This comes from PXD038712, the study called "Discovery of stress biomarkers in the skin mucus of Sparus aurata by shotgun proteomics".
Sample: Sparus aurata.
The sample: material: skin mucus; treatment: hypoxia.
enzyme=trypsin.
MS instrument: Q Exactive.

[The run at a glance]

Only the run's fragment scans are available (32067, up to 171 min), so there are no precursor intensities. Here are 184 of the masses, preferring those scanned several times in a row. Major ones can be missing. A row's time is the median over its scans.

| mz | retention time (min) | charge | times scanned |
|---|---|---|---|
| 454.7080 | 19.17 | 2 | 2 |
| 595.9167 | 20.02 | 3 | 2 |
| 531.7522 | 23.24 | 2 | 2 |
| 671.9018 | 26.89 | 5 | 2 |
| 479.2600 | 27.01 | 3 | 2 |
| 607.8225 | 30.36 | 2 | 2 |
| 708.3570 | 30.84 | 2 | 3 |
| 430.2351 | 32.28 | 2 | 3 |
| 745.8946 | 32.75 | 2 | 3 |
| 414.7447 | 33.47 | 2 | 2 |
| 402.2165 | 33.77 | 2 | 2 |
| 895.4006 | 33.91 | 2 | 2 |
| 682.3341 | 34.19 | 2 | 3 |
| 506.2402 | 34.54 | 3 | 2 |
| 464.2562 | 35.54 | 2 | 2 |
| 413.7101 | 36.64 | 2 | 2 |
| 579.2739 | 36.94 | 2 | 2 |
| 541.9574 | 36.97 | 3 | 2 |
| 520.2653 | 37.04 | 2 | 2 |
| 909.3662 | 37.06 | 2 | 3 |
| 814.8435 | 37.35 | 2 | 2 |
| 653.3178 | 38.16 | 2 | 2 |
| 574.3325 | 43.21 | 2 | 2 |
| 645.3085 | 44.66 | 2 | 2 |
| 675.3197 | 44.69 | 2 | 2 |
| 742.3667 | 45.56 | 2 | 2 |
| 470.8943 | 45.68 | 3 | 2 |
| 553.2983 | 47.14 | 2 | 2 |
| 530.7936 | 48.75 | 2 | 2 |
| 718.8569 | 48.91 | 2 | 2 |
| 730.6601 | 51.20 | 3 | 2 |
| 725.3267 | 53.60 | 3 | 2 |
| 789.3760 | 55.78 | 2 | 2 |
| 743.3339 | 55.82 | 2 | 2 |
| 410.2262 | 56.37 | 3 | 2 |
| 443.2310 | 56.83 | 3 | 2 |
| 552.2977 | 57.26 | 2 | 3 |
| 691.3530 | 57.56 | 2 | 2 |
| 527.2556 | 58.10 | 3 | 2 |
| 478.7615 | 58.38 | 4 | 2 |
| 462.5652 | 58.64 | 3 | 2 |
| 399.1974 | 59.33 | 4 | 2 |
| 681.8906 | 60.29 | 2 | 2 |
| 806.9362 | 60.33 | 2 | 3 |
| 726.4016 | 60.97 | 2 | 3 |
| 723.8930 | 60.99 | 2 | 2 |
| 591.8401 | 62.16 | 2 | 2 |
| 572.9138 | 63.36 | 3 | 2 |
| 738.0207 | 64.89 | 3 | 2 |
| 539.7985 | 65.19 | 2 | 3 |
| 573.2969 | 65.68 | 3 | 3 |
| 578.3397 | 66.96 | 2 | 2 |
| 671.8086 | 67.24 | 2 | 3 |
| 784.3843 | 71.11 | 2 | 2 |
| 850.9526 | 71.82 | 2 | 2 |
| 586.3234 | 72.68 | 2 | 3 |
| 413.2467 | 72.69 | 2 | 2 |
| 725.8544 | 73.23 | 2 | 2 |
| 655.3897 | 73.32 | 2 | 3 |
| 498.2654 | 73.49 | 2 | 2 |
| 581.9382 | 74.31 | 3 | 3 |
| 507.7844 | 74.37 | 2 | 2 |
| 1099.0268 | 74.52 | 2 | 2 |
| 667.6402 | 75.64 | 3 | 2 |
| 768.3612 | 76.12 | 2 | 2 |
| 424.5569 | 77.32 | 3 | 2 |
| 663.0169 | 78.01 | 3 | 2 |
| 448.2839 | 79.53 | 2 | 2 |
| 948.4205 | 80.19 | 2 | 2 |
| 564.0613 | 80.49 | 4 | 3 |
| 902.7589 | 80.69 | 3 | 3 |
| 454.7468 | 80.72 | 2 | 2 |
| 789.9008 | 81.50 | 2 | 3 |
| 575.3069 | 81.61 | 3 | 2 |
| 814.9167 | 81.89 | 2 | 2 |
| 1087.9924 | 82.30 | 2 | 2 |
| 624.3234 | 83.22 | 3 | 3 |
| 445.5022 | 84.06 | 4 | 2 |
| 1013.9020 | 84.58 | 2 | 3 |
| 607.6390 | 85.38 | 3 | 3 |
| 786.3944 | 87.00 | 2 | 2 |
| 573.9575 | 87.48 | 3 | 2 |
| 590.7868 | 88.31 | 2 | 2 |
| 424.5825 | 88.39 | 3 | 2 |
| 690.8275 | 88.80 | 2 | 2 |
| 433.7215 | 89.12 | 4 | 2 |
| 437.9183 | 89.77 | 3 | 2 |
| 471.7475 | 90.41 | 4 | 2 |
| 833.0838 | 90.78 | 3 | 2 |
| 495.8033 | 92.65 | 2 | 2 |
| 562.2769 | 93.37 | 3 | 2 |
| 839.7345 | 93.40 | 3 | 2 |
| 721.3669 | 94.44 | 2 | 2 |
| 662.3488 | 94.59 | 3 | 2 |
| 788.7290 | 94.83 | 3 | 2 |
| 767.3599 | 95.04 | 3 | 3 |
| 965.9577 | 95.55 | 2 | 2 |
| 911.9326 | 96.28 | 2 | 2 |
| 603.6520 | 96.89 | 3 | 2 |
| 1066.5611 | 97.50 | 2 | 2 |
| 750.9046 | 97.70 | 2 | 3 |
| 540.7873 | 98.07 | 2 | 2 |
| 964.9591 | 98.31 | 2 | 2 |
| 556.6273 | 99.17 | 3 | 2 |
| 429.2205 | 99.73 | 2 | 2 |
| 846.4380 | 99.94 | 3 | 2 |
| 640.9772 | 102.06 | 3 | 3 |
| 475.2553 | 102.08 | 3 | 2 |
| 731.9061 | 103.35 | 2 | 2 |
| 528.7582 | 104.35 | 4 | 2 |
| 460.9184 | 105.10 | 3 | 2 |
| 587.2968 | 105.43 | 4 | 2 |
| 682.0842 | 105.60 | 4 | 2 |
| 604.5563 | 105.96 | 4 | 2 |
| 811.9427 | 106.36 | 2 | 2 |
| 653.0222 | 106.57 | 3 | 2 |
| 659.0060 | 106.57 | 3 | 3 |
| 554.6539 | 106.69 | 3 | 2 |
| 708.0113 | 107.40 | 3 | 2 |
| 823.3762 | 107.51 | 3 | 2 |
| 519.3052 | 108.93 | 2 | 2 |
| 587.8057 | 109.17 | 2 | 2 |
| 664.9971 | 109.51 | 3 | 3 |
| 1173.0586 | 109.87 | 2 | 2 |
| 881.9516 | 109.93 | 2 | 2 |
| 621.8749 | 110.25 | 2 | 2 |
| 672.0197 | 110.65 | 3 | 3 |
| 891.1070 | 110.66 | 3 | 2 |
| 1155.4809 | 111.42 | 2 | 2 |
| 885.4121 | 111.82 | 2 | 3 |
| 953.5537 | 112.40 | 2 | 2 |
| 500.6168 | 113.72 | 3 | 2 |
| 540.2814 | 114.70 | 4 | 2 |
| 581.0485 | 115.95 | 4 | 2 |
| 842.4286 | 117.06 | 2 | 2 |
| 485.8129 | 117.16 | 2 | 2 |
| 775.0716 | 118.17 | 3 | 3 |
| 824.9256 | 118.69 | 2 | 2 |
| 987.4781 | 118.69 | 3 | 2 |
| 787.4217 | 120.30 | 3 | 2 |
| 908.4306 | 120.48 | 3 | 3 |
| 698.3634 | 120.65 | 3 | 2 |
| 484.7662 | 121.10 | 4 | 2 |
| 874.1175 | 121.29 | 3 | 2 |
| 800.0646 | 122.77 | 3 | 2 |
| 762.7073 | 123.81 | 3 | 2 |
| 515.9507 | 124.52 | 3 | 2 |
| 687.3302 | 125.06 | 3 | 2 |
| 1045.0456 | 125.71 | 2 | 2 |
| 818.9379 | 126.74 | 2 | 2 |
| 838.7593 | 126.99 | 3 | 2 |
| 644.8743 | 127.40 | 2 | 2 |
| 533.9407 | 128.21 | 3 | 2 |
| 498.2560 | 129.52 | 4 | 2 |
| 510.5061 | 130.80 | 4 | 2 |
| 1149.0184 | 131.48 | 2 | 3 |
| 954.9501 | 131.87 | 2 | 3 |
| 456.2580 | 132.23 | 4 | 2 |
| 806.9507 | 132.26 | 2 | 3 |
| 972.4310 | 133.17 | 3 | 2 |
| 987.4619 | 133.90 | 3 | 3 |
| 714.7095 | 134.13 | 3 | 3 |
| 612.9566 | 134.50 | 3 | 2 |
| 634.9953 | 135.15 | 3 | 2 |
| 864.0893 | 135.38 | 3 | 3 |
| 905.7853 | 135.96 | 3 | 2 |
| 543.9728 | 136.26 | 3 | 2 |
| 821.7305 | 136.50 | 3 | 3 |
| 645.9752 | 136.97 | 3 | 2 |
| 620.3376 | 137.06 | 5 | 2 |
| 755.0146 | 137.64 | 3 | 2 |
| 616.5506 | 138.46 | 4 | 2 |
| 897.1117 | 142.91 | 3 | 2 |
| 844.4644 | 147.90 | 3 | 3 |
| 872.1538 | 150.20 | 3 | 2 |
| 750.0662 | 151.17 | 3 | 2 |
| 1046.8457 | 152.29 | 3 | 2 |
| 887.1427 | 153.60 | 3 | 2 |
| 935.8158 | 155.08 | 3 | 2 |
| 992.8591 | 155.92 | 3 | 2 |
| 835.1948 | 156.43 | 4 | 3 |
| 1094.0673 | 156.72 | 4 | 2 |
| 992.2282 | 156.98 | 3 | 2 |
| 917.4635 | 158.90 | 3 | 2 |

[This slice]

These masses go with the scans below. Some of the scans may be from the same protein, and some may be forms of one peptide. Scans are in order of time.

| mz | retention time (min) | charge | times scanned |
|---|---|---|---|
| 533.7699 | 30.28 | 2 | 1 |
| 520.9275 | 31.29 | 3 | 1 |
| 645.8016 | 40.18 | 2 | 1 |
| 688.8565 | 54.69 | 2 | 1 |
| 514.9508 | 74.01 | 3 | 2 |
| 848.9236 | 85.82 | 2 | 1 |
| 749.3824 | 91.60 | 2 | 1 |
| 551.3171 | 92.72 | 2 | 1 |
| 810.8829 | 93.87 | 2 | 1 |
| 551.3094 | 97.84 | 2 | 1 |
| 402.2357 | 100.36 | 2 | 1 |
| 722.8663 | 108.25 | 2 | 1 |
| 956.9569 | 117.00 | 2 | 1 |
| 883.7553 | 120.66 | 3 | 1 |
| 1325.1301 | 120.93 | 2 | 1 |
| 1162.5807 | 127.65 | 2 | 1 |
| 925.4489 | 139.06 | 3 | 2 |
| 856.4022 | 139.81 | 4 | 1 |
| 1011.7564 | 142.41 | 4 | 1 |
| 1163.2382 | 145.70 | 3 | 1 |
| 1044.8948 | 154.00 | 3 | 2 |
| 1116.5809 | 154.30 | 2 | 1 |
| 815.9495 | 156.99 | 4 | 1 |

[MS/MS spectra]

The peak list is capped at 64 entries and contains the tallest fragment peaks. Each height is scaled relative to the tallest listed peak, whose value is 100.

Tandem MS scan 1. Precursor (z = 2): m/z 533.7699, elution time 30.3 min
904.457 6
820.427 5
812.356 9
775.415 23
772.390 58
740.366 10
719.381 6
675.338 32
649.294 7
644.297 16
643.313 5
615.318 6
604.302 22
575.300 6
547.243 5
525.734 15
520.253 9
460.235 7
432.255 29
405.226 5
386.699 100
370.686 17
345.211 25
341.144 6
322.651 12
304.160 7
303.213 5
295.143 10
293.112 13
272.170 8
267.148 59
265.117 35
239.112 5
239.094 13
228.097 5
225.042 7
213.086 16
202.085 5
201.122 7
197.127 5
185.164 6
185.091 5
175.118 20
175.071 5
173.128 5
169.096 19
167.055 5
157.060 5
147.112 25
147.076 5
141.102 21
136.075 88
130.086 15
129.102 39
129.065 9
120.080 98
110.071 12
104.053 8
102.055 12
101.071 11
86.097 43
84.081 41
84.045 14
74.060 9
Matched peaks: 147.112 is y1 +K | 303.213 is y2 +R | 432.255 is y3 +E | 604.302 is y5 +GD | 675.338 is y6 +A | 772.390 is y7 +P | 386.699 is y7^2 | 460.235 is y8^2 +F | 295.143 is b2 +FF | 520.253 is b5 +PAG | 129.102 is y1-H2O | 130.086 is y1-NH3 | 267.148 is a2 | 101.071 is AG-CO internal | 129.065 is AG internal | 141.102 is PA-CO internal | 169.096 is PA internal | 341.144 is PAGD internal | 84.045 is imm. E-H2O | 84.081 is imm. K-NH3 | 102.055 is imm. E | 120.080 is imm. F
Proposed peptide: FFPAGDERK
Match probability: 0.99
Not ruled out: none found
Protein: Protein disulfide-isomerase (P4HB, A0A671TLY7)

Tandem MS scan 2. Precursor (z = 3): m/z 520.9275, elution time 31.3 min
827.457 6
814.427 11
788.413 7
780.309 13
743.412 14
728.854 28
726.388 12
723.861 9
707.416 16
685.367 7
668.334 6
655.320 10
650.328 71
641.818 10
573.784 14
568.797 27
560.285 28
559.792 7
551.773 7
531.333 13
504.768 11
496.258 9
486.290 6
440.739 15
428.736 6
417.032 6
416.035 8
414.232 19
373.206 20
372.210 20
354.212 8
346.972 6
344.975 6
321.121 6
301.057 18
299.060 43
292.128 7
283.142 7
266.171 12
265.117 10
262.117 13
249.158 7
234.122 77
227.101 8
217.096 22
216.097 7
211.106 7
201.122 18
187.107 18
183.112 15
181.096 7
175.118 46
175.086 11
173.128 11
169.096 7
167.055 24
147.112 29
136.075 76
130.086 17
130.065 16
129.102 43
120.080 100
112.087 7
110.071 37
Matched peaks: 175.118 is y1 +R | 531.333 is y4 +VTR | 266.171 is y4^2 | 743.412 is y6 +PD | 372.210 is y6^2 | 440.739 is y7^2 +H | 504.768 is y8^2 +Q | 568.797 is y9^2 +Q | 650.328 is y10^2 +Y | 723.861 is y11^2 +F | 262.117 is b2 +NF | 726.388 is y6-NH3 | 496.258 is y8-NH3^2 | 559.792 is y9-H2O^2 | 560.285 is y9-NH3^2 | 641.818 is y10-NH3^2 | 234.122 is a2 | 173.128 is VT-CO internal | 183.112 is VT-H2O internal | 201.122 is VT internal | 292.128 is YQ internal | 110.071 is imm. H | 112.087 is imm. R-NH3 | 120.080 is imm. F | 136.075 is imm. Y
Proposed peptide: NFYQQHPDVTRR
Match probability: 0.99
Not ruled out: none found
Protein: RNA helicase (DDX5, A0A671TY49)

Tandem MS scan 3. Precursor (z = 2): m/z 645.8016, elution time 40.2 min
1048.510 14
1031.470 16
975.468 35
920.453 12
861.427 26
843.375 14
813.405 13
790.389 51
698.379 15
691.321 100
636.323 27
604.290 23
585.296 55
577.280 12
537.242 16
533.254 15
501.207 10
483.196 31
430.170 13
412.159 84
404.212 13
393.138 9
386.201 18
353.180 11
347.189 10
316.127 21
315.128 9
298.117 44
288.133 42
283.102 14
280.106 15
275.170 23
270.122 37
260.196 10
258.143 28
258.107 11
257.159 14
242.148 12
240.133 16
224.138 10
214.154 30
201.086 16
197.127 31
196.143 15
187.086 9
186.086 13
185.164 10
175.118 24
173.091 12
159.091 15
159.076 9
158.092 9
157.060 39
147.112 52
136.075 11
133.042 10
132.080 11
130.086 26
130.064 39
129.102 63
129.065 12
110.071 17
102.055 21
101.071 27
Matched peaks: 147.112 is y1 +K | 275.170 is y2 +Q | 404.212 is y3 +E | 533.254 is y4 +E | 604.290 is y5 +A | 691.321 is y6 +S | 790.389 is y7 +V | 861.427 is y8 +A | 975.468 is y9 +N | 316.127 is b2 +EW | 430.170 is b3 +N | 501.207 is b4 +A | 129.102 is y1-H2O | 130.086 is y1-NH3 | 257.159 is y2-H2O | 258.143 is y2-NH3 | 386.201 is y3-H2O | 298.117 is b2-H2O | 412.159 is b3-H2O | 483.196 is b4-H2O | 102.055 is a1 | 288.133 is a2 | 158.092 is NA-CO internal | 159.076 is SA internal | 173.091 is AE-CO internal | 186.086 is NA internal | 201.086 is AE internal | 258.107 is EQ internal | 101.071 is imm. Q | 159.091 is imm. W
Proposed peptide: EWNAVSAEEQK
Match probability: 0.99
Not ruled out: none found
Protein: Zgc:85932 (zgc:85932, A0A671WES0)

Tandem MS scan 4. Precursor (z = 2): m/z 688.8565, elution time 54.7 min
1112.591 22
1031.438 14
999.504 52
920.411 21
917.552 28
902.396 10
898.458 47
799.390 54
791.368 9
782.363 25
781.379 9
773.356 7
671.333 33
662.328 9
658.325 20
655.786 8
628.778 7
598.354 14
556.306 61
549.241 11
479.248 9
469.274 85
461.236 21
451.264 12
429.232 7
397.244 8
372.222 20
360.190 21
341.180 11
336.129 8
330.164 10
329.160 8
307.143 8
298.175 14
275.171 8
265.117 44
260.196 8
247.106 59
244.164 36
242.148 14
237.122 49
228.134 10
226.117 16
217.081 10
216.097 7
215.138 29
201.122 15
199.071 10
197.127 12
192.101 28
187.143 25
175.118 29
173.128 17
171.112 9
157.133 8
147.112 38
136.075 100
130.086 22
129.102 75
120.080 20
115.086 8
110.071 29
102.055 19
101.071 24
Matched peaks: 147.112 is y1 +K | 275.171 is y3 +GA | 372.222 is y4 +P | 469.274 is y5 +P | 556.306 is y6 +S | 671.333 is y7 +D | 799.390 is y8 +Q | 898.458 is y9 +V | 999.504 is y10 +T | 1112.591 is y11 +L | 265.117 is b2 +YT | 479.248 is b4 +LT | 129.102 is y1-H2O | 130.086 is y1-NH3 | 201.122 is y2-NH3 | 781.379 is y8-H2O | 782.363 is y8-NH3 | 247.106 is b2-H2O | 360.190 is b3-H2O | 461.236 is b4-H2O | 237.122 is a2 | 187.143 is TL-CO internal | 197.127 is TL-H2O internal | 215.138 is TL internal | 226.117 is PGA internal | 228.134 is VQ internal | 101.071 is imm. Q | 136.075 is imm. Y
Proposed peptide: YTLTVQDSPPGAK
Match probability: 0.99
Not ruled out: none found
Protein: eEF1A lysine and N-terminal methyltransferase (METTL13, A0A671UZ27)
Further peaks fit a co-eluting peptide: ESLQEELNQC[Carbamidomethyl]K (2+), giving 217.081 is b2 | 307.143 is y2 | 330.164 is b3 | 549.241 is y4 | 662.328 is y5 | 791.368 is y6 | 920.411 is y7

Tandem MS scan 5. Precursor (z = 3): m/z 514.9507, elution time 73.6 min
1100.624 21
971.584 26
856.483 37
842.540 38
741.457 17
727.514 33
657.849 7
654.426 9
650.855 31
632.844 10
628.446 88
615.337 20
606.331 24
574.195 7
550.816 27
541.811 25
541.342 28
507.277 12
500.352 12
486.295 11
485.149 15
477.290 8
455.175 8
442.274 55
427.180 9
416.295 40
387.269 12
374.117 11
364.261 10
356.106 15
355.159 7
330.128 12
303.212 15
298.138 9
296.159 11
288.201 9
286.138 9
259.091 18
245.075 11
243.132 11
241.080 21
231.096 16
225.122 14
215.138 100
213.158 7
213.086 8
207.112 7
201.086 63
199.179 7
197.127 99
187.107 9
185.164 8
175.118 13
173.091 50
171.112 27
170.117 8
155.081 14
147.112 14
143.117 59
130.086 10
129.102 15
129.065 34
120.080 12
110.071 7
Matched peaks: 147.112 is y1 +K | 303.212 is y2 +R | 416.295 is y3 +L | 628.446 is y5 +LV | 727.514 is y6 +V | 364.261 is y6^2 | 842.540 is y7 +D | 971.584 is y8 +E | 486.295 is y8^2 | 1100.624 is y9 +E | 550.816 is y9^2 | 615.337 is y10^2 +E | 650.855 is y11^2 +A | 243.132 is b2 +EI | 129.102 is y1-H2O | 130.086 is y1-NH3 | 477.290 is y8-H2O^2 | 541.811 is y9-H2O^2 | 606.331 is y10-H2O^2 | 225.122 is b2-H2O | 296.159 is b3-H2O | 215.138 is a2 | 173.091 is AE-CO internal | 185.164 is VL-CO internal | 201.086 is AE internal | 213.158 is VL internal | 231.096 is EE-CO internal | 241.080 is EE-H2O internal | 245.075 is ED internal | 259.091 is EE internal | 330.128 is AEE internal | 356.106 is EED-H2O internal | 374.117 is EED internal
Proposed peptide: EIAEEEDVLVLRK
Match probability: 0.99
Not ruled out: none found
Protein: Protein disulfide-isomerase (P4HB, A0A671TLY7)

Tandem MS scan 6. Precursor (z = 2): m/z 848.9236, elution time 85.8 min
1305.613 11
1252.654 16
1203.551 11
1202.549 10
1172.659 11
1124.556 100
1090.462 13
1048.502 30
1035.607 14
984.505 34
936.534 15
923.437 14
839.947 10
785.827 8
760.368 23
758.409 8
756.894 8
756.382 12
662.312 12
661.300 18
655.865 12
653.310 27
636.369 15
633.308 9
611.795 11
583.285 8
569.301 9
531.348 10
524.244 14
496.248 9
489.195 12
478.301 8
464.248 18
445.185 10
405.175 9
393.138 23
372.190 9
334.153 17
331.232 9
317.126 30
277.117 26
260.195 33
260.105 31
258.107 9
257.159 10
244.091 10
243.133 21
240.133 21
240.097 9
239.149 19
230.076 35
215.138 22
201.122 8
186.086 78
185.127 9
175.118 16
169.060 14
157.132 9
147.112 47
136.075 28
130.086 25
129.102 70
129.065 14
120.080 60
Matched peaks: 147.112 is y1 +K | 260.195 is y2 +L | 331.232 is y3 +A | 478.301 is y4 +F | 636.369 is y6 +AS | 1124.556 is y10 | 1252.654 is y11 +K | 756.382 is y13^2 +MQ | 186.086 is b2 +GQ | 317.126 is b3 +M | 445.185 is b4 +Q | 129.102 is y1-H2O | 130.086 is y1-NH3 | 169.060 is b2-NH3 | 653.310 is b6-NH3 | 489.195 is PFED internal | 120.080 is imm. F
Proposed peptide: GQMQKPFEDASFALK
Match probability: 0.99
Not ruled out: none found
Protein: Peptidyl-prolyl cis-trans isomerase (PIN1, A0A671U947)

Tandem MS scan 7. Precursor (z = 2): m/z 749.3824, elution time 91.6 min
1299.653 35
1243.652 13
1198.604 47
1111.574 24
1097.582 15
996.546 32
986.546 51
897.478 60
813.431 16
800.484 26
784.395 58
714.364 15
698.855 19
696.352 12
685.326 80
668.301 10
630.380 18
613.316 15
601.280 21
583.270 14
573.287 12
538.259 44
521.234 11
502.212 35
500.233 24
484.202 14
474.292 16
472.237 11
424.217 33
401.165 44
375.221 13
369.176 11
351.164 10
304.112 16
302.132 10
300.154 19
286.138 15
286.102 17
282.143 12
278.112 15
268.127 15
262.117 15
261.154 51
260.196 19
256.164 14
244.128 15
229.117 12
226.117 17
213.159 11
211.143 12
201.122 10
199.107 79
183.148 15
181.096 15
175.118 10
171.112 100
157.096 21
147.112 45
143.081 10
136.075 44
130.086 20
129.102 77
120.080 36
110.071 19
Matched peaks: 147.112 is y1 +K | 261.154 is y2 +N | 424.217 is y3 +Y | 538.259 is y4 +N | 685.326 is y5 +F | 784.395 is y6 +V | 897.478 is y7 +L | 996.546 is y8 +V | 1111.574 is y9 +D | 1198.604 is y10 +S | 1299.653 is y11 +T | 698.855 is y12^2 +P | 199.107 is b2 +TP | 300.154 is b3 +T | 502.212 is b5 +SD | 601.280 is b6 +V | 714.364 is b7 +L | 813.431 is b8 +V | 129.102 is y1-H2O | 130.086 is y1-NH3 | 244.128 is y2-NH3 | 521.234 is y4-NH3 | 668.301 is y5-NH3 | 181.096 is b2-H2O | 282.143 is b3-H2O | 369.176 is b4-H2O | 484.202 is b5-H2O | 583.270 is b6-H2O | 696.352 is b7-H2O | 171.112 is a2 | 573.287 is a6 | 213.159 is VL internal | 262.117 is FN internal | 268.127 is PTS-H2O internal | 278.112 is NY internal | 286.102 is TSD-H2O internal | 286.138 is PTS internal | 302.132 is SDV internal | 304.112 is TSD internal | 401.165 is PTSD internal | 500.233 is PTSDV internal | 613.316 is PTSDVL internal | 120.080 is imm. F | 136.075 is imm. Y
Proposed peptide: TPTSDVLVFNYNK
Match probability: 0.99
Not ruled out: none found
Protein: a variant or close relative of RB binding protein 7, chromatin remodeling factor (RBBP7, A0A671U9S8)

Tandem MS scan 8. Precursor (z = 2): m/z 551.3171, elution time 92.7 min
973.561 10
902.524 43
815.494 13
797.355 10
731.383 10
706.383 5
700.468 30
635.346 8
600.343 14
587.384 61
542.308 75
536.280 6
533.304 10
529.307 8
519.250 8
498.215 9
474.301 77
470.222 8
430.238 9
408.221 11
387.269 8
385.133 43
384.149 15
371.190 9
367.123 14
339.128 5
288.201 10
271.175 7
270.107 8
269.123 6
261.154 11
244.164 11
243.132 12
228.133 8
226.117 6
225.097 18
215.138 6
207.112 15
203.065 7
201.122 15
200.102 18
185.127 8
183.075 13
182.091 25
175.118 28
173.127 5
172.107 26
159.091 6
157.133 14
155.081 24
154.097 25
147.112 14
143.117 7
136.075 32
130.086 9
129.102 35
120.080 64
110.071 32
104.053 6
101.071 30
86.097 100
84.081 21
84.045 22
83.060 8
Matched peaks: 175.118 is y1 +R | 288.201 is y2 +L | 387.269 is y3 +V | 474.301 is y4 +S | 587.384 is y5 +I | 700.468 is y6 +L | 815.494 is y7 +D | 902.524 is y8 +S | 973.561 is y9 +A | 200.102 is b2 +QA | 271.175 is y2-NH3 | 182.091 is b2-H2O | 183.075 is b2-NH3 | 269.123 is b3-H2O | 270.107 is b3-NH3 | 384.149 is b4-H2O | 385.133 is b4-NH3 | 498.215 is b5-NH3 | 101.071 is a1 | 172.107 is a2 | 542.308 is parent-H2O^2 | 173.127 is IS-CO internal | 201.122 is IS internal | 203.065 is SD internal | 84.045 is imm. Q-NH3 | 86.097 is imm. L/I
Proposed peptide: QASDLISVLR
Match probability: 0.99
Not ruled out: none found
Protein: RNA helicase (DDX5, A0A671TY49)

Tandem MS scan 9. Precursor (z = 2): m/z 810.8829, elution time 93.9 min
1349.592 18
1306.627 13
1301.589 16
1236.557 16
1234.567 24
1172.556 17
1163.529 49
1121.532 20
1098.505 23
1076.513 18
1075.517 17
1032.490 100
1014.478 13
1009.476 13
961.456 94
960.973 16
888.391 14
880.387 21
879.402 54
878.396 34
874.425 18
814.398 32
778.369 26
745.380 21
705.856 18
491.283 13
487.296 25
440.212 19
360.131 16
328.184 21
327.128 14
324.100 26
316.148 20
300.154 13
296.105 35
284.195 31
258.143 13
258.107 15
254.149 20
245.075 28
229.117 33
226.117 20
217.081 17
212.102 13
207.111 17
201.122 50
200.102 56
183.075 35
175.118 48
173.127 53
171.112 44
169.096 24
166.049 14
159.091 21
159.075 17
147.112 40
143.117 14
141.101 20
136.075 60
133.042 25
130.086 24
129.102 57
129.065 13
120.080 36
Matched peaks: 175.118 is y1 +R | 487.296 is y5 | 745.380 is y7 +EE | 874.425 is y8 +E | 961.456 is y9 +S | 1032.490 is y10 +A | 1163.529 is y11 +M | 1234.567 is y12 +A | 1349.592 is y13 +D | 159.075 is b2 +GT | 1014.478 is y10-H2O | 254.149 is b3-H2O | 440.212 is b5-H2O | 258.107 is EGA internal | 300.154 is LDA internal
Proposed peptide: GTLDAMASEEEGALAR
Match probability: 0.99
Not ruled out: none found
Protein: eEF1A lysine and N-terminal methyltransferase (METTL13, A0A671UZ27)

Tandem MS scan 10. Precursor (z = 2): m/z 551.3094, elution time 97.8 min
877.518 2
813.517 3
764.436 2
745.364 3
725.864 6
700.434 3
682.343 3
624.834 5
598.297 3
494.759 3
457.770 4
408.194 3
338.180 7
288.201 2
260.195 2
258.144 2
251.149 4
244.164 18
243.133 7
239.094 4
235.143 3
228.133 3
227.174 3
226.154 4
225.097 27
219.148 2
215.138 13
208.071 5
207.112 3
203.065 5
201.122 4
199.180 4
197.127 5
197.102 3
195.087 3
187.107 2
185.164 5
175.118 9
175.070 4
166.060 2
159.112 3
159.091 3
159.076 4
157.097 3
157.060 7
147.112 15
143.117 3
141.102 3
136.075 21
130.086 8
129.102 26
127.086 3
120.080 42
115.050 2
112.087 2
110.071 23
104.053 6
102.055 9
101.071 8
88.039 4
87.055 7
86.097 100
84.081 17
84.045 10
Matched peaks: 147.112 is y1 +K | 244.164 is y2 +P | 764.436 is y6 | 877.518 is y7 +I | 225.097 is b2 +SH | 338.180 is b3 +I | 598.297 is b5 +LM[Oxidation] | 745.364 is b6 +F | 129.102 is y1-H2O | 130.086 is y1-NH3 | 226.154 is y2-H2O | 700.434 is y6-CH4SO | 813.517 is y7-CH4SO | 197.102 is a2 | 199.180 is IL-CO internal | 227.174 is IL internal | 251.149 is HI internal | 408.194 is LM[Oxidation]F internal | 84.081 is imm. K-NH3 | 86.097 is imm. L/I | 104.053 is imm. M | 110.071 is imm. H | 120.080 is imm. F
Proposed peptide: SHILM[Oxidation]FLPK
Match probability: 0.99
Not ruled out: none found
Protein: Protein disulfide-isomerase (P4HB, A0A671TLY7)

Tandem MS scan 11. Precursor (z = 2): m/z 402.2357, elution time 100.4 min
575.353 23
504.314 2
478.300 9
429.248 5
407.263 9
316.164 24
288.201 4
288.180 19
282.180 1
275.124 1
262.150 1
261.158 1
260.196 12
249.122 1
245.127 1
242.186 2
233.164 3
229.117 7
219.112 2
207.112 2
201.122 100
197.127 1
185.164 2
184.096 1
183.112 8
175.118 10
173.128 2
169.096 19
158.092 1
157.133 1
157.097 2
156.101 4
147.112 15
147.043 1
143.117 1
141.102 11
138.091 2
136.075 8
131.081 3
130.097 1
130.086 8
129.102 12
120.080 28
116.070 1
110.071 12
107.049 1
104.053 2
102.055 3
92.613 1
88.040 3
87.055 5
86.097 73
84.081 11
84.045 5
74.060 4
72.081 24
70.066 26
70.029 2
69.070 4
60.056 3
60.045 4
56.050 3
Matched peaks: 147.112 is y1 +K | 260.196 is y2 +L | 407.263 is y3 +F | 478.300 is y4 +A | 575.353 is y5 +P | 288.180 is y5^2 | 229.117 is b2 +DL | 129.102 is y1-H2O | 130.086 is y1-NH3 | 242.186 is y2-H2O | 88.040 is a1 | 201.122 is a2 | 141.102 is PA-CO internal | 169.096 is PA internal | 219.112 is AF internal | 233.164 is FL-CO internal | 261.158 is FL internal | 282.180 is LPA internal | 316.164 is PAF internal | 429.248 is LPAF internal | 70.066 is imm. P | 84.081 is imm. K-NH3 | 86.097 is imm. L/I | 120.080 is imm. F
Proposed peptide: DLPAFLK
Match probability: 0.98
Not ruled out: none found
Protein: Zgc:85932 (zgc:85932, A0A671WES0)

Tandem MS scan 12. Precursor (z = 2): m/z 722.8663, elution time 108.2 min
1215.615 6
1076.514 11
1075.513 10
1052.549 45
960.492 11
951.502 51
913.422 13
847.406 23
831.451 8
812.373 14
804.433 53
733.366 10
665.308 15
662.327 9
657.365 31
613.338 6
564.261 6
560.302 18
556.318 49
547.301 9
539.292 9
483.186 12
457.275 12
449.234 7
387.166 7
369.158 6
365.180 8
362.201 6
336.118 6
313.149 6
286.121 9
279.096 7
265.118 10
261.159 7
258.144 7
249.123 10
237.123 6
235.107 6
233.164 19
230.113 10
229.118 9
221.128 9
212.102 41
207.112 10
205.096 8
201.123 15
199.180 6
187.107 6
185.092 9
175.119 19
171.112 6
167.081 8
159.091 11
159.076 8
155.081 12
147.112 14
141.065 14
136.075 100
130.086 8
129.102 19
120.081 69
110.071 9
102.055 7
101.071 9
Matched peaks: 175.119 is y1 +R | 556.318 is y5 | 657.365 is y6 +T | 804.433 is y7 +F | 951.502 is y8 +F | 1052.549 is y9 +T | 1215.615 is y10 +Y | 159.076 is b2 +GT | 230.113 is b3 +A | 539.292 is y5-NH3 | 141.065 is b2-H2O | 212.102 is b3-H2O | 155.081 is PG internal | 207.112 is AY-CO internal | 221.128 is TF-CO internal | 235.107 is AY internal | 237.123 is YT-CO internal | 249.123 is TF internal | 265.118 is YT internal | 120.081 is imm. F | 136.075 is imm. Y
Proposed peptide: GTAYTFFTPGNLR
Match probability: 0.99
Not ruled out: none found
Protein: a variant or close relative of RNA helicase (DDX5, A0A671TY49)

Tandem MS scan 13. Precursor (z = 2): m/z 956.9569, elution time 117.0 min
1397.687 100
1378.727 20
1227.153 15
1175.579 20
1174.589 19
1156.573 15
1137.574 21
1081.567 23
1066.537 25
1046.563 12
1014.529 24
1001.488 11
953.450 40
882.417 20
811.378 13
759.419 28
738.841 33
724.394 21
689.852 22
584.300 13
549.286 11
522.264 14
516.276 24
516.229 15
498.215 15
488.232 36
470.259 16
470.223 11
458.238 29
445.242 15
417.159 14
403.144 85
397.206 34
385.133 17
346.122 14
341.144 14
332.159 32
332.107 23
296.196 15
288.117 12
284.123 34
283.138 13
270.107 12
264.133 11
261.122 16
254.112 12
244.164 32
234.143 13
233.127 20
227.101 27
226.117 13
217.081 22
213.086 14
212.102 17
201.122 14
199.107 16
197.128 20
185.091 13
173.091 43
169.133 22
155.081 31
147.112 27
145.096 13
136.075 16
Matched peaks: 147.112 is y1 +K | 234.143 is y2 +S | 397.206 is y3 +Y | 811.378 is y7 | 882.417 is y8 +A | 953.450 is y9 +A | 1066.537 is y10 +I | 1137.574 is y11 +A | 1397.687 is y13 +PY | 173.091 is b2 +AT | 288.117 is b3 +D | 403.144 is b4 +D | 516.229 is b5 +I | 155.081 is b2-H2O | 270.107 is b3-H2O | 385.133 is b4-H2O | 498.215 is b5-H2O | 145.096 is a2 | 488.232 is a5 | 332.107 is TDD internal | 332.159 is PYA internal | 445.242 is IPYA internal | 516.276 is PYAIA internal | 136.075 is imm. Y
Proposed peptide: ATDDIPYAIAADDAIYSK
Match probability: 0.99
Not ruled out: none found
Protein: Protein disulfide-isomerase (P4HB, A0A671TLY7)

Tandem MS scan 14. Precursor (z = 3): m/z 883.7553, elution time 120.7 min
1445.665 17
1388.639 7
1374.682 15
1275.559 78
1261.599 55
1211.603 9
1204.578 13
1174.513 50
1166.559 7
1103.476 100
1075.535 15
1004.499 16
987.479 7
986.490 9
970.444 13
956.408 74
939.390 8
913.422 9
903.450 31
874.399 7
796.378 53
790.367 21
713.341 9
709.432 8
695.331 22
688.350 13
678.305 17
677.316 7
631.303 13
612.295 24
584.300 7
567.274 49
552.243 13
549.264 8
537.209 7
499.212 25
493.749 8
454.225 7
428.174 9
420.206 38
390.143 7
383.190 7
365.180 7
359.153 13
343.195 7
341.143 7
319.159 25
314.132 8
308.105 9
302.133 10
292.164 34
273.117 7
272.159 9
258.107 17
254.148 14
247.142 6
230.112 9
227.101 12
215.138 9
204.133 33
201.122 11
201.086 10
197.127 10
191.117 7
Matched peaks: 204.133 is y2 +GK | 319.159 is y3 +D | 420.206 is y4 +T | 567.274 is y5 +F | 695.331 is y6 +Q | 796.378 is y7 +T | 956.408 is y8 +C[Carbamidomethyl] | 1103.476 is y9 +F | 552.243 is y9^2 | 1174.513 is y10 +A | 1275.559 is y11 +T | 1388.639 is y12 +I | 1445.665 is y13 +G | 292.164 is b2 +YK | 790.367 is b7 | 903.450 is b8 +I | 1004.499 is b9 +T | 1075.535 is b10 +A | 1204.578 is b11 +E | 1261.599 is b12 +G | 631.303 is b12^2 | 1374.682 is b13 +I | 302.133 is y3-NH3 | 549.264 is y5-H2O | 677.316 is y6-H2O | 678.305 is y6-NH3 | 939.390 is y8-NH3 | 986.490 is b9-H2O | 987.479 is b9-NH3 | 493.749 is b9-H2O^2 | 197.127 is IT-H2O internal | 201.086 is AE internal | 215.138 is IT internal | 227.101 is PE internal | 230.112 is TQ internal | 254.148 is GIT-H2O internal | 258.107 is AEG internal | 272.159 is GIT internal | 273.117 is SNA internal | 308.105 is FC[Carbamidomethyl] internal | 314.132 is PES internal | 343.195 is GITA internal | 359.153 is TAEG internal | 390.143 is C[Carbamidomethyl]TQ internal | 428.174 is PESN internal | 499.212 is PESNA internal | 537.209 is FC[Carbamidomethyl]TQ internal | 612.295 is PESNAI internal
Proposed peptide: YKPESNAITAEGITAFC[Carbamidomethyl]TQFTDGK
Match probability: 0.99
Not ruled out: none found
Protein: Protein disulfide-isomerase (P4HB, A0A671TLY7)

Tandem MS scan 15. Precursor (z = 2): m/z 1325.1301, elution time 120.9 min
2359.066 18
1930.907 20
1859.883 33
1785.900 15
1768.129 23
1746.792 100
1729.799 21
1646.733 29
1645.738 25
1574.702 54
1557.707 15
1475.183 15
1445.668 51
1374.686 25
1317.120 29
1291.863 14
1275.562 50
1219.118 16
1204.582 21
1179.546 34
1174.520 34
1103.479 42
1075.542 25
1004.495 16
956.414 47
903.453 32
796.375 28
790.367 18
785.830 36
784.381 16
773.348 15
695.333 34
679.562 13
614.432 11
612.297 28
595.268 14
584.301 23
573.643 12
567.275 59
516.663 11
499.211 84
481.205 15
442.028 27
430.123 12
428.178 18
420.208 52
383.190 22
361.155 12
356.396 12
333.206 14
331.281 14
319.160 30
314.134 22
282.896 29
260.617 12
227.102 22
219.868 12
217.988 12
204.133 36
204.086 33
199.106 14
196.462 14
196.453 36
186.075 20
The same neutral mass as scan 14, in a different charge state and at about the same time. Shared peaks include that scan's y5, y6, y7, y8, y9, y10, y11 and y13.
Matched peaks: 204.133 is y2 +GK | 319.160 is y3 +D | 420.208 is y4 +T | 567.275 is y5 +F | 695.333 is y6 +Q | 796.375 is y7 +T | 956.414 is y8 +C[Carbamidomethyl] | 1103.479 is y9 +F | 1174.520 is y10 +A | 1275.562 is y11 +T | 1445.668 is y13 +GI | 1574.702 is y14 +E | 1645.738 is y15 +A | 1746.792 is y16 +T | 1859.883 is y17 +I | 1930.907 is y18 +A | 1179.546 is y22^2 | 790.367 is b7 | 903.453 is b8 +I | 1004.495 is b9 +T | 1075.542 is b10 +A | 1204.582 is b11 +E | 1374.686 is b13 +GI | 773.348 is b7-NH3 | 199.106 is PE-CO internal | 227.102 is PE internal | 314.134 is PES internal | 428.178 is PESN internal | 499.211 is PESNA internal | 612.297 is PESNAI internal | 1646.733 is y15 iso1
Proposed peptide: YKPESNAITAEGITAFC[Carbamidomethyl]TQFTDGK
Match probability: 0.99
Not ruled out: none found
Protein: Protein disulfide-isomerase (P4HB, A0A671TLY7)

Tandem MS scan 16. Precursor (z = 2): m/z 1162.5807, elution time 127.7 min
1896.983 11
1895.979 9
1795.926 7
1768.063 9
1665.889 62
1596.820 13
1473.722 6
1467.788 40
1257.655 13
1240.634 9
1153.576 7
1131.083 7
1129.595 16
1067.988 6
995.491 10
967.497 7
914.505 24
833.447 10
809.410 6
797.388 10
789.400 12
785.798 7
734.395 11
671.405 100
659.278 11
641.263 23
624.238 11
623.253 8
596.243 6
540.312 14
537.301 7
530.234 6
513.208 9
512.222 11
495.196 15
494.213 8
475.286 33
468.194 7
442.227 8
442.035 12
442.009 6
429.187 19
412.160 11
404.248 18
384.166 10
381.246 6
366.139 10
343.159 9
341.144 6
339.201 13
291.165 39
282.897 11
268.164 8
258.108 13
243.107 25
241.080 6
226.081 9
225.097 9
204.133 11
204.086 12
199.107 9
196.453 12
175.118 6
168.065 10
Matched peaks: 204.133 is y2 +GK | 291.165 is y3 +S | 404.248 is y4 +L | 475.286 is y5 +A | 671.405 is y7 +PV | 914.505 is y9 +GW | 1129.595 is y11 +SQ | 1257.655 is y12 +Q | 1467.788 is y14 +PI | 734.395 is y14^2 | 1665.889 is y16 +PT | 833.447 is y16^2 | 1895.979 is y18 +TE | 243.107 is b2 +QN | 429.187 is b3 +W | 530.234 is b4 +T | 659.278 is b5 +E | 1240.634 is y12-NH3 | 225.097 is b2-H2O | 226.081 is b2-NH3 | 412.160 is b3-NH3 | 512.222 is b4-H2O | 513.208 is b4-NH3 | 641.263 is b5-H2O | 1153.576 is parent-H2O^2 | 199.107 is PT internal | 268.164 is PVA internal | 339.201 is PIQ internal | 381.246 is PVAL internal | 537.301 is PTPIQ internal | 1896.983 is y18 iso1
Proposed peptide: QNWTEPTPIQSQGWPVALSGK
Match probability: 0.90
Not ruled out: none found
Protein: a variant or close relative of RNA helicase (DDX5, A0A671TY49)

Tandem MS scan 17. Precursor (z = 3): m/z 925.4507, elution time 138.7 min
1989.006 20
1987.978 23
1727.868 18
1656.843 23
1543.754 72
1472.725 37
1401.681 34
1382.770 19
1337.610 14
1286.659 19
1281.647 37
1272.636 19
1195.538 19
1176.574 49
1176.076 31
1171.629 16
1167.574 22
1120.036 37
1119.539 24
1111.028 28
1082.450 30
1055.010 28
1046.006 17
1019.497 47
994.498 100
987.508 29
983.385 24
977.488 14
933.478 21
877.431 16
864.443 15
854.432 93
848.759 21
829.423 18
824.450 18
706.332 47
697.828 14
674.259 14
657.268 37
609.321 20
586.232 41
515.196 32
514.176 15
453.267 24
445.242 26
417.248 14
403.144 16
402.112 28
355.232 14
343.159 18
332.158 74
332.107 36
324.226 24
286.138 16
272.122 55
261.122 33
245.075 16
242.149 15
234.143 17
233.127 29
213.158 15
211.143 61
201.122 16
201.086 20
Matched peaks: 234.143 is y2 +SK | 609.321 is y5 +FEV | 824.450 is y7 +SK | 987.508 is y8 +Y | 1171.629 is y10 +AI | 1286.659 is y11 +D | 1401.681 is y12 +D | 1472.725 is y13 +A | 1543.754 is y14 +A | 1656.843 is y15 +I | 1727.868 is y16 +A | 864.443 is y16^2 | 1987.978 is y18 +PY | 994.498 is y18^2 | 272.122 is b3 +AAE | 343.159 is b4 +A | 674.259 is b7 +TDD | 332.107 is TDD internal | 332.158 is PYA internal | 403.144 is ATDD internal | 445.242 is IPYA internal
Proposed peptide: AAEATDDIPYAIAADDAIYSKFEVSK
Match probability: 0.99
Not ruled out: none found
Protein: Protein disulfide-isomerase (P4HB, A0A671TLY7)

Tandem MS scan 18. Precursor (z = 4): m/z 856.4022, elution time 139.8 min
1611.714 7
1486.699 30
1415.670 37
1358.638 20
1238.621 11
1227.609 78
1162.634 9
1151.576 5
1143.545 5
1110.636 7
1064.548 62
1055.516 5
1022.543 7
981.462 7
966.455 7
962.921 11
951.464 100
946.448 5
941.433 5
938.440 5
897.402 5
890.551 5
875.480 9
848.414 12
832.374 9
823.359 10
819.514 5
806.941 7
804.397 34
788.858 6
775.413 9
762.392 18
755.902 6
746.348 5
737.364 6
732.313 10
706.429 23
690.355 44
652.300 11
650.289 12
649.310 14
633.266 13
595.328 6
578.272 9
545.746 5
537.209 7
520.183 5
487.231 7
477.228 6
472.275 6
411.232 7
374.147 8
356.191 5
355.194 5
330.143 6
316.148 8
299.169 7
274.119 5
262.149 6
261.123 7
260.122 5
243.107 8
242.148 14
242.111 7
Matched peaks: 477.228 is y5 | 578.272 is y6 +T | 649.310 is y7 +A | 762.392 is y8 +L | 875.480 is y9 +I | 1022.543 is y10 +F | 1151.576 is y11 +E | 1238.621 is y12 +S | 652.300 is b7 | 545.746 is b11^2 | 732.313 is b14^2 +VNC[Carbamidomethyl] | 788.858 is b15^2 +L | 832.374 is b16^2 +S | 962.921 is b18^2 +FN | 316.148 is y3-NH3 | 823.359 is b16-H2O^2 | 897.402 is b17-NH3^2
Proposed peptide: ASHAVDAHTAEVNC[Carbamidomethyl]LSFNPYSEFILATGSADK
Match probability: 0.90
Not ruled out: none found
Protein: a variant or close relative of RB binding protein 7, chromatin remodeling factor (RBBP7, A0A671U9S8)

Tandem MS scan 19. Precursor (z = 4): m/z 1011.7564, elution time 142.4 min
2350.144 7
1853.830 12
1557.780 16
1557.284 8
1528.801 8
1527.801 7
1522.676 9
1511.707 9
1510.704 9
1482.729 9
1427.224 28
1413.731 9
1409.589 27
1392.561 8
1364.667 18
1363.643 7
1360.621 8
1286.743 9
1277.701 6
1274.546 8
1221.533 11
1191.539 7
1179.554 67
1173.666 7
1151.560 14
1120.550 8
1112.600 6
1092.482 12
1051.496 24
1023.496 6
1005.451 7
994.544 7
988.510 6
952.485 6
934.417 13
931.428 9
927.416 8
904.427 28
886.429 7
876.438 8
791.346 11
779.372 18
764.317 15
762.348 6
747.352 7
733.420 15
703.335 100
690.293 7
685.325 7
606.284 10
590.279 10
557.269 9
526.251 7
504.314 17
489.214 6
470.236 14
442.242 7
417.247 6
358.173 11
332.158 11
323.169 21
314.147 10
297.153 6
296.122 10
Matched peaks: 606.284 is y5 | 703.335 is y6 +P | 931.428 is y8 +PM | 1191.539 is y10 +PY | 779.372 is b9 | 1120.550 is b12 +PPF | 1364.667 is b14 +PF | 2350.144 is b23 | 1427.224 is b28^2 | 1557.284 is b30^2 +PY | 685.325 is y6-H2O | 1482.729 is y13-H2O | 762.348 is b9-NH3 | 886.429 is b18-NH3^2 | 297.153 is PQA internal | 323.169 is PPQ internal | 358.173 is PYP internal | 470.236 is PFPQ internal | 489.214 is PYPM internal | 504.314 is PPPLV internal | 557.269 is PPQFS internal | 1557.780 is b30^2 iso1
Proposed peptide: VGAQTGAGHPPFPFPQAQAPQQHPPPLVPYPMPPQFSQ
Match probability: 0.60
Not ruled out: none found
Protein: RNA helicase (DDX5, A0A671TY49), if the peptide is right

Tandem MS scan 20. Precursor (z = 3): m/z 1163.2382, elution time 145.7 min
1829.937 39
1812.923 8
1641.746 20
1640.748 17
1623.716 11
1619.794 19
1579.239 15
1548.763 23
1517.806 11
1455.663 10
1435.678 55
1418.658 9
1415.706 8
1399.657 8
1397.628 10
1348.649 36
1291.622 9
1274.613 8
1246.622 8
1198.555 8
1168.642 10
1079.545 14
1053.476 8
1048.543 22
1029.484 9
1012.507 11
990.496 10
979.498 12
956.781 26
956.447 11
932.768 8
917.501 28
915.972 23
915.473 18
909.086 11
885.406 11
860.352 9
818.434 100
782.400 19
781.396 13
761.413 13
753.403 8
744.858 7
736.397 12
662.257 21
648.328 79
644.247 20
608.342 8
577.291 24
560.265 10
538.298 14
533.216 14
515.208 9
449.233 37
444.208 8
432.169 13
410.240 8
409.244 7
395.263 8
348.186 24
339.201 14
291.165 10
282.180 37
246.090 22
Matched peaks: 291.165 is y3 +SGK | 348.186 is y4 +G | 449.233 is y5 +T | 577.291 is y6 +Q | 648.328 is y7 +A | 761.413 is y8 +I | 818.434 is y9 +G | 917.501 is y10 +V | 1048.543 is y11 +M | 1291.622 is y13 +QD | 1348.649 is y14 +G | 1435.678 is y15 +S | 1548.763 is y16 +L | 1619.794 is y17 +A | 1829.937 is y19 +PL | 915.473 is y19^2 | 246.090 is b2 +MN | 432.169 is b3 +W | 533.216 is b4 +T | 662.257 is b5 +E | 860.352 is b7 +PT | 1198.555 is b10 +PIQ | 560.265 is y6-NH3 | 1418.658 is y15-NH3 | 1812.923 is y19-NH3 | 515.208 is b4-H2O | 644.247 is b5-H2O | 1053.476 is b9-NH3 | 282.180 is PLA internal | 339.201 is PIQ internal | 395.263 is PLAL internal | 409.244 is PTPI internal | 410.240 is PIQA internal | 538.298 is PIQAQ internal | 608.342 is PTPIQA internal | 915.972 is y19^2 iso1
Proposed peptide: MNWTEPTPIQAQGW[Oxidation]PLALSGQDMVGIAQTGSGK with an M+2 precursor
Match probability: 0.90
Not ruled out: MNWTEPTP[Oxidation]IQAQGWPLALSGQDMVGIAQTGSGK with an M+2 precursor, probability 0.05
Protein: RNA helicase (DDX5, A0A671TY49)

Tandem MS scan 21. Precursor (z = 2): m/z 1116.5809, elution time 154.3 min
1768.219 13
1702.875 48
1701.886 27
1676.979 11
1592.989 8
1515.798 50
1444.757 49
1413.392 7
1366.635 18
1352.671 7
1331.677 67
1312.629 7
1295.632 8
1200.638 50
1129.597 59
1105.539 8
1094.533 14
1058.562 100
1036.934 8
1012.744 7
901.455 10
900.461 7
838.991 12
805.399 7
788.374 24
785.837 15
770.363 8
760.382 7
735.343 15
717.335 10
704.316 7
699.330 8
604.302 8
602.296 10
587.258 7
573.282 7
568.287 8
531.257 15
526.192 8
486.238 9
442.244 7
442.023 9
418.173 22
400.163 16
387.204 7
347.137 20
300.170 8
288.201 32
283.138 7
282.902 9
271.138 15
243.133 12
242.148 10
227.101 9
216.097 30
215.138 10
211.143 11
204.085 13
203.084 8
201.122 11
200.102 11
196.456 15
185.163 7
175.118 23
Matched peaks: 175.118 is y1 +R | 288.201 is y2 +L | 604.302 is y5 +SND | 735.343 is y6 +M | 1058.562 is y9 +PLI | 1129.597 is y10 +A | 1200.638 is y11 +A | 1331.677 is y12 +M | 1444.757 is y13 +I | 1515.798 is y14 +A | 1701.886 is y15 +W | 216.097 is b2 +SQ | 347.137 is b3 +M | 418.173 is b4 +A | 531.257 is b5 +L | 717.335 is b6 +W | 788.374 is b7 +A | 901.455 is b8 +I | 400.163 is b4-H2O | 699.330 is b6-H2O | 770.363 is b7-H2O | 760.382 is a7 | 203.084 is MA internal | 211.143 is PL internal | 300.170 is LW internal | 387.204 is AIMA internal | 442.244 is ALWA internal | 1702.875 is y15 iso1
Proposed peptide: SQMALWAIMAAPLIMSNDLR
Match probability: 0.45
Not ruled out: SQMALWAIMAAPLLMSNDLR, probability 0.45
Protein: Alpha-galactosidase (NAGA, A0A671TUY4)

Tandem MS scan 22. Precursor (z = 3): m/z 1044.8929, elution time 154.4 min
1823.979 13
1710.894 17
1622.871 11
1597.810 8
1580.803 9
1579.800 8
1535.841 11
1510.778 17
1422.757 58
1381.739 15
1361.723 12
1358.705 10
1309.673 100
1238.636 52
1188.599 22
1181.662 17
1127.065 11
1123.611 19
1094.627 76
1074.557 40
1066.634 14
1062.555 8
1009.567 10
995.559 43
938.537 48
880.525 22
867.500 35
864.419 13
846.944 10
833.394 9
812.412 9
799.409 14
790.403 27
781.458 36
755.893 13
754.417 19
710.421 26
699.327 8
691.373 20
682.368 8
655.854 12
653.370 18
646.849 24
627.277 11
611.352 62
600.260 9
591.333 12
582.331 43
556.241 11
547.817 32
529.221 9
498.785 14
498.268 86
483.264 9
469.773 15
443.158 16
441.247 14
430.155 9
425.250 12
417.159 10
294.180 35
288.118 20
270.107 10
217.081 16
Matched peaks: 294.180 is y2 +FK | 441.247 is y3 +F | 498.268 is y4 +G | 611.352 is y5 +I | 710.421 is y6 +V | 781.458 is y7 +A | 880.525 is y8 +V | 1009.567 is y9 +E | 1123.611 is y10 +N | 1238.636 is y11 +D | 1309.673 is y12 +A | 1422.757 is y13 +I | 1535.841 is y14 +L | 1622.871 is y15 +S | 483.264 is b5 | 582.331 is b6 +V | 653.370 is b7 +A | 754.417 is b8 +T | 867.500 is b9 +L | 938.537 is b10 +A | 469.773 is b10^2 | 995.559 is b11 +G | 1094.627 is b12 +V | 547.817 is b12^2 | 1181.662 is b13 +S | 591.333 is b13^2 | 655.854 is b14^2 +E | 1381.739 is b15 +A | 691.373 is b15^2 | 1510.778 is b16 +E | 755.893 is b16^2 | 1597.810 is b17 +S | 799.409 is b17^2 | 1710.894 is b18 +L | 1823.979 is b19 +I | 1062.555 is b22^2 +ADN | 1127.065 is b23^2 +E | 425.250 is b9-H2O^2 | 646.849 is b14-H2O^2 | 682.368 is b15-H2O^2 | 1579.800 is b17-H2O | 790.403 is b17-H2O^2 | 846.944 is b18-H2O^2 | 1066.634 is a12 | 217.081 is SE internal | 270.107 is SEA-H2O internal | 288.118 is SEA internal | 417.159 is SEAE internal | 430.155 is ADNE internal | 1580.803 is b17-H2O iso1
Proposed peptide: RTGPAVATLAGVSEAESLIADNEVAVIGFFK
Match probability: 0.99
Not ruled out: none found
Protein: Protein disulfide-isomerase (P4HB, A0A671TLY7)

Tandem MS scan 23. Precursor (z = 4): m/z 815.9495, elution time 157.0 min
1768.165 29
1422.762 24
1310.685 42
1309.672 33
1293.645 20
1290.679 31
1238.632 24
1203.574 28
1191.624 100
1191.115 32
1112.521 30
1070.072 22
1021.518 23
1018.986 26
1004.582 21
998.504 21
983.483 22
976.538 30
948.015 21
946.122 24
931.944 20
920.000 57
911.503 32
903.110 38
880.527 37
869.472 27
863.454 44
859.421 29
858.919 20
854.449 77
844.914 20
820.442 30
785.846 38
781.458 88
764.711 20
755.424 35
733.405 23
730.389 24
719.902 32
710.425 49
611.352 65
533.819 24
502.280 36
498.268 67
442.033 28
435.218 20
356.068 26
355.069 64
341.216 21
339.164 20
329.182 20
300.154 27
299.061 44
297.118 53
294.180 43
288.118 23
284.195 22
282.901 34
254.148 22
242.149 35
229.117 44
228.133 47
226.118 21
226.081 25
Against scan 22, the neutral mass is about 128.11 Da heavier. Recurring here: scan 22's y2, y4, y8, y11, y12 and y13. Shifted by that mass, divided by the ion's charge: scan 22's b10^2 to 533.819 (b11^2 here), b14^2 to 719.902 (b15^2 here), b15^2 to 755.424 (b16^2 here), b17^2 to 863.454 (b18^2 here), b23^2 to 1191.115 (b24^2 here).
Matched peaks: 294.180 is y2 +FK | 498.268 is y4 +GF | 880.527 is y8 | 1238.632 is y11 +DNE | 1309.672 is y12 +A | 1422.762 is y13 +I | 611.352 is b6 | 710.425 is b7 +V | 781.458 is b8 +A | 533.819 is b11^2 +TLA | 719.902 is b15^2 | 755.424 is b16^2 +A | 863.454 is b18^2 +ES | 920.000 is b19^2 +L | 976.538 is b20^2 +I | 1191.115 is b24^2 | 854.449 is b18-H2O^2 | 226.118 is GPA internal | 228.133 is AGV internal | 242.149 is AVA internal | 284.195 is AVI internal | 288.118 is SEA internal | 300.154 is IAD internal | 341.216 is LAGV internal | 1310.685 is y12 iso1
Proposed peptide: KRTGPAVATLAGVSEAESLIADNEVAVIGFFK
Match probability: 0.90
Not ruled out: none found
Protein: Protein disulfide-isomerase (P4HB, A0A671TLY7)

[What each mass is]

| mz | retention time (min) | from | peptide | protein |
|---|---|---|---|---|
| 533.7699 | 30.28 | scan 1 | FFPAGDERK | P4HB |
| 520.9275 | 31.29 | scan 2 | NFYQQHPDVTRR | DDX5 |
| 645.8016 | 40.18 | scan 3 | EWNAVSAEEQK | Zgc:85932 (A0A671WES0) |
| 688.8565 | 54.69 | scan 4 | YTLTVQDSPPGAK | METTL13 |
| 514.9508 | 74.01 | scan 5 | EIAEEEDVLVLRK | P4HB |
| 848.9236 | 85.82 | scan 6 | GQMQKPFEDASFALK | PIN1 |
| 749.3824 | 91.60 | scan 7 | TPTSDVLVFNYNK | a variant or close relative of RBBP7 |
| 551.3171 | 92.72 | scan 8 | QASDLISVLR | DDX5 |
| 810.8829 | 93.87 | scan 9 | GTLDAMASEEEGALAR | METTL13 |
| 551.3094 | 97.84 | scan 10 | SHILM[Oxidation]FLPK | P4HB |
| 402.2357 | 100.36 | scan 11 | DLPAFLK | Zgc:85932 (A0A671WES0) |
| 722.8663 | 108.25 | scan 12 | GTAYTFFTPGNLR | a variant or close relative of DDX5 |
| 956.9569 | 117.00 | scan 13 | ATDDIPYAIAADDAIYSK | P4HB |
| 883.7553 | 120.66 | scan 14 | YKPESNAITAEGITAFC[Carbamidomethyl]TQFTDGK | P4HB |
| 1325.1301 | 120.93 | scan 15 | YKPESNAITAEGITAFC[Carbamidomethyl]TQFTDGK | P4HB |
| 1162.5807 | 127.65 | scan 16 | QNWTEPTPIQSQGWPVALSGK | a variant or close relative of DDX5 |
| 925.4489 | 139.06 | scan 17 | AAEATDDIPYAIAADDAIYSKFEVSK | P4HB |
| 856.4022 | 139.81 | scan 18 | ASHAVDAHTAEVNC[Carbamidomethyl]LSFNPYSEFILATGSADK | a variant or close relative of RBBP7 |
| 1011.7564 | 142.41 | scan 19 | VGAQTGAGHPPFPFPQAQAPQQHPPPLVPYPMPPQFSQ (uncertain) | DDX5, if the peptide is right |
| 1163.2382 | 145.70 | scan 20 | MNWTEPTPIQAQGW[Oxidation]PLALSGQDMVGIAQTGSGK with an M+2 precursor (site uncertain) | DDX5 |
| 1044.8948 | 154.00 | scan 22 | RTGPAVATLAGVSEAESLIADNEVAVIGFFK | P4HB |
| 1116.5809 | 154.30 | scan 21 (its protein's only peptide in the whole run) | SQMALWAIMAAPLIMSNDLR (I or L uncertain) | NAGA (rests on one peptide) |
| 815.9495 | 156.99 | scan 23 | KRTGPAVATLAGVSEAESLIADNEVAVIGFFK | P4HB |

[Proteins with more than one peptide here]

- Scans 1, 5, 10, 13, 14, 15, 17, 22 and 23: 8 peptides of Protein disulfide-isomerase (P4HB, A0A671TLY7). These scans cover residues 17-29, 129-160, 173-198, 253-261, 325-348 and 443-451 of its 513 residues.
- Scans 2, 8, 12, 16 and 20: 5 peptides of RNA helicase (DDX5, A0A671TY49) or of its close relatives. Scan 19 may belong here too.
- Scans 3 and 11: 2 peptides of Zgc:85932 (zgc:85932, A0A671WES0). These scans cover residues 227-233 and 305-315 of its 698 residues.
- Scans 4 and 9: 2 peptides of eEF1A lysine and N-terminal methyltransferase (METTL13, A0A671UZ27). These scans cover residues 122-137 and 275-287 of its 696 residues.
- Scans 7 and 18: 2 peptides of RB binding protein 7, chromatin remodeling factor (RBBP7, A0A671U9S8) or of its close relatives.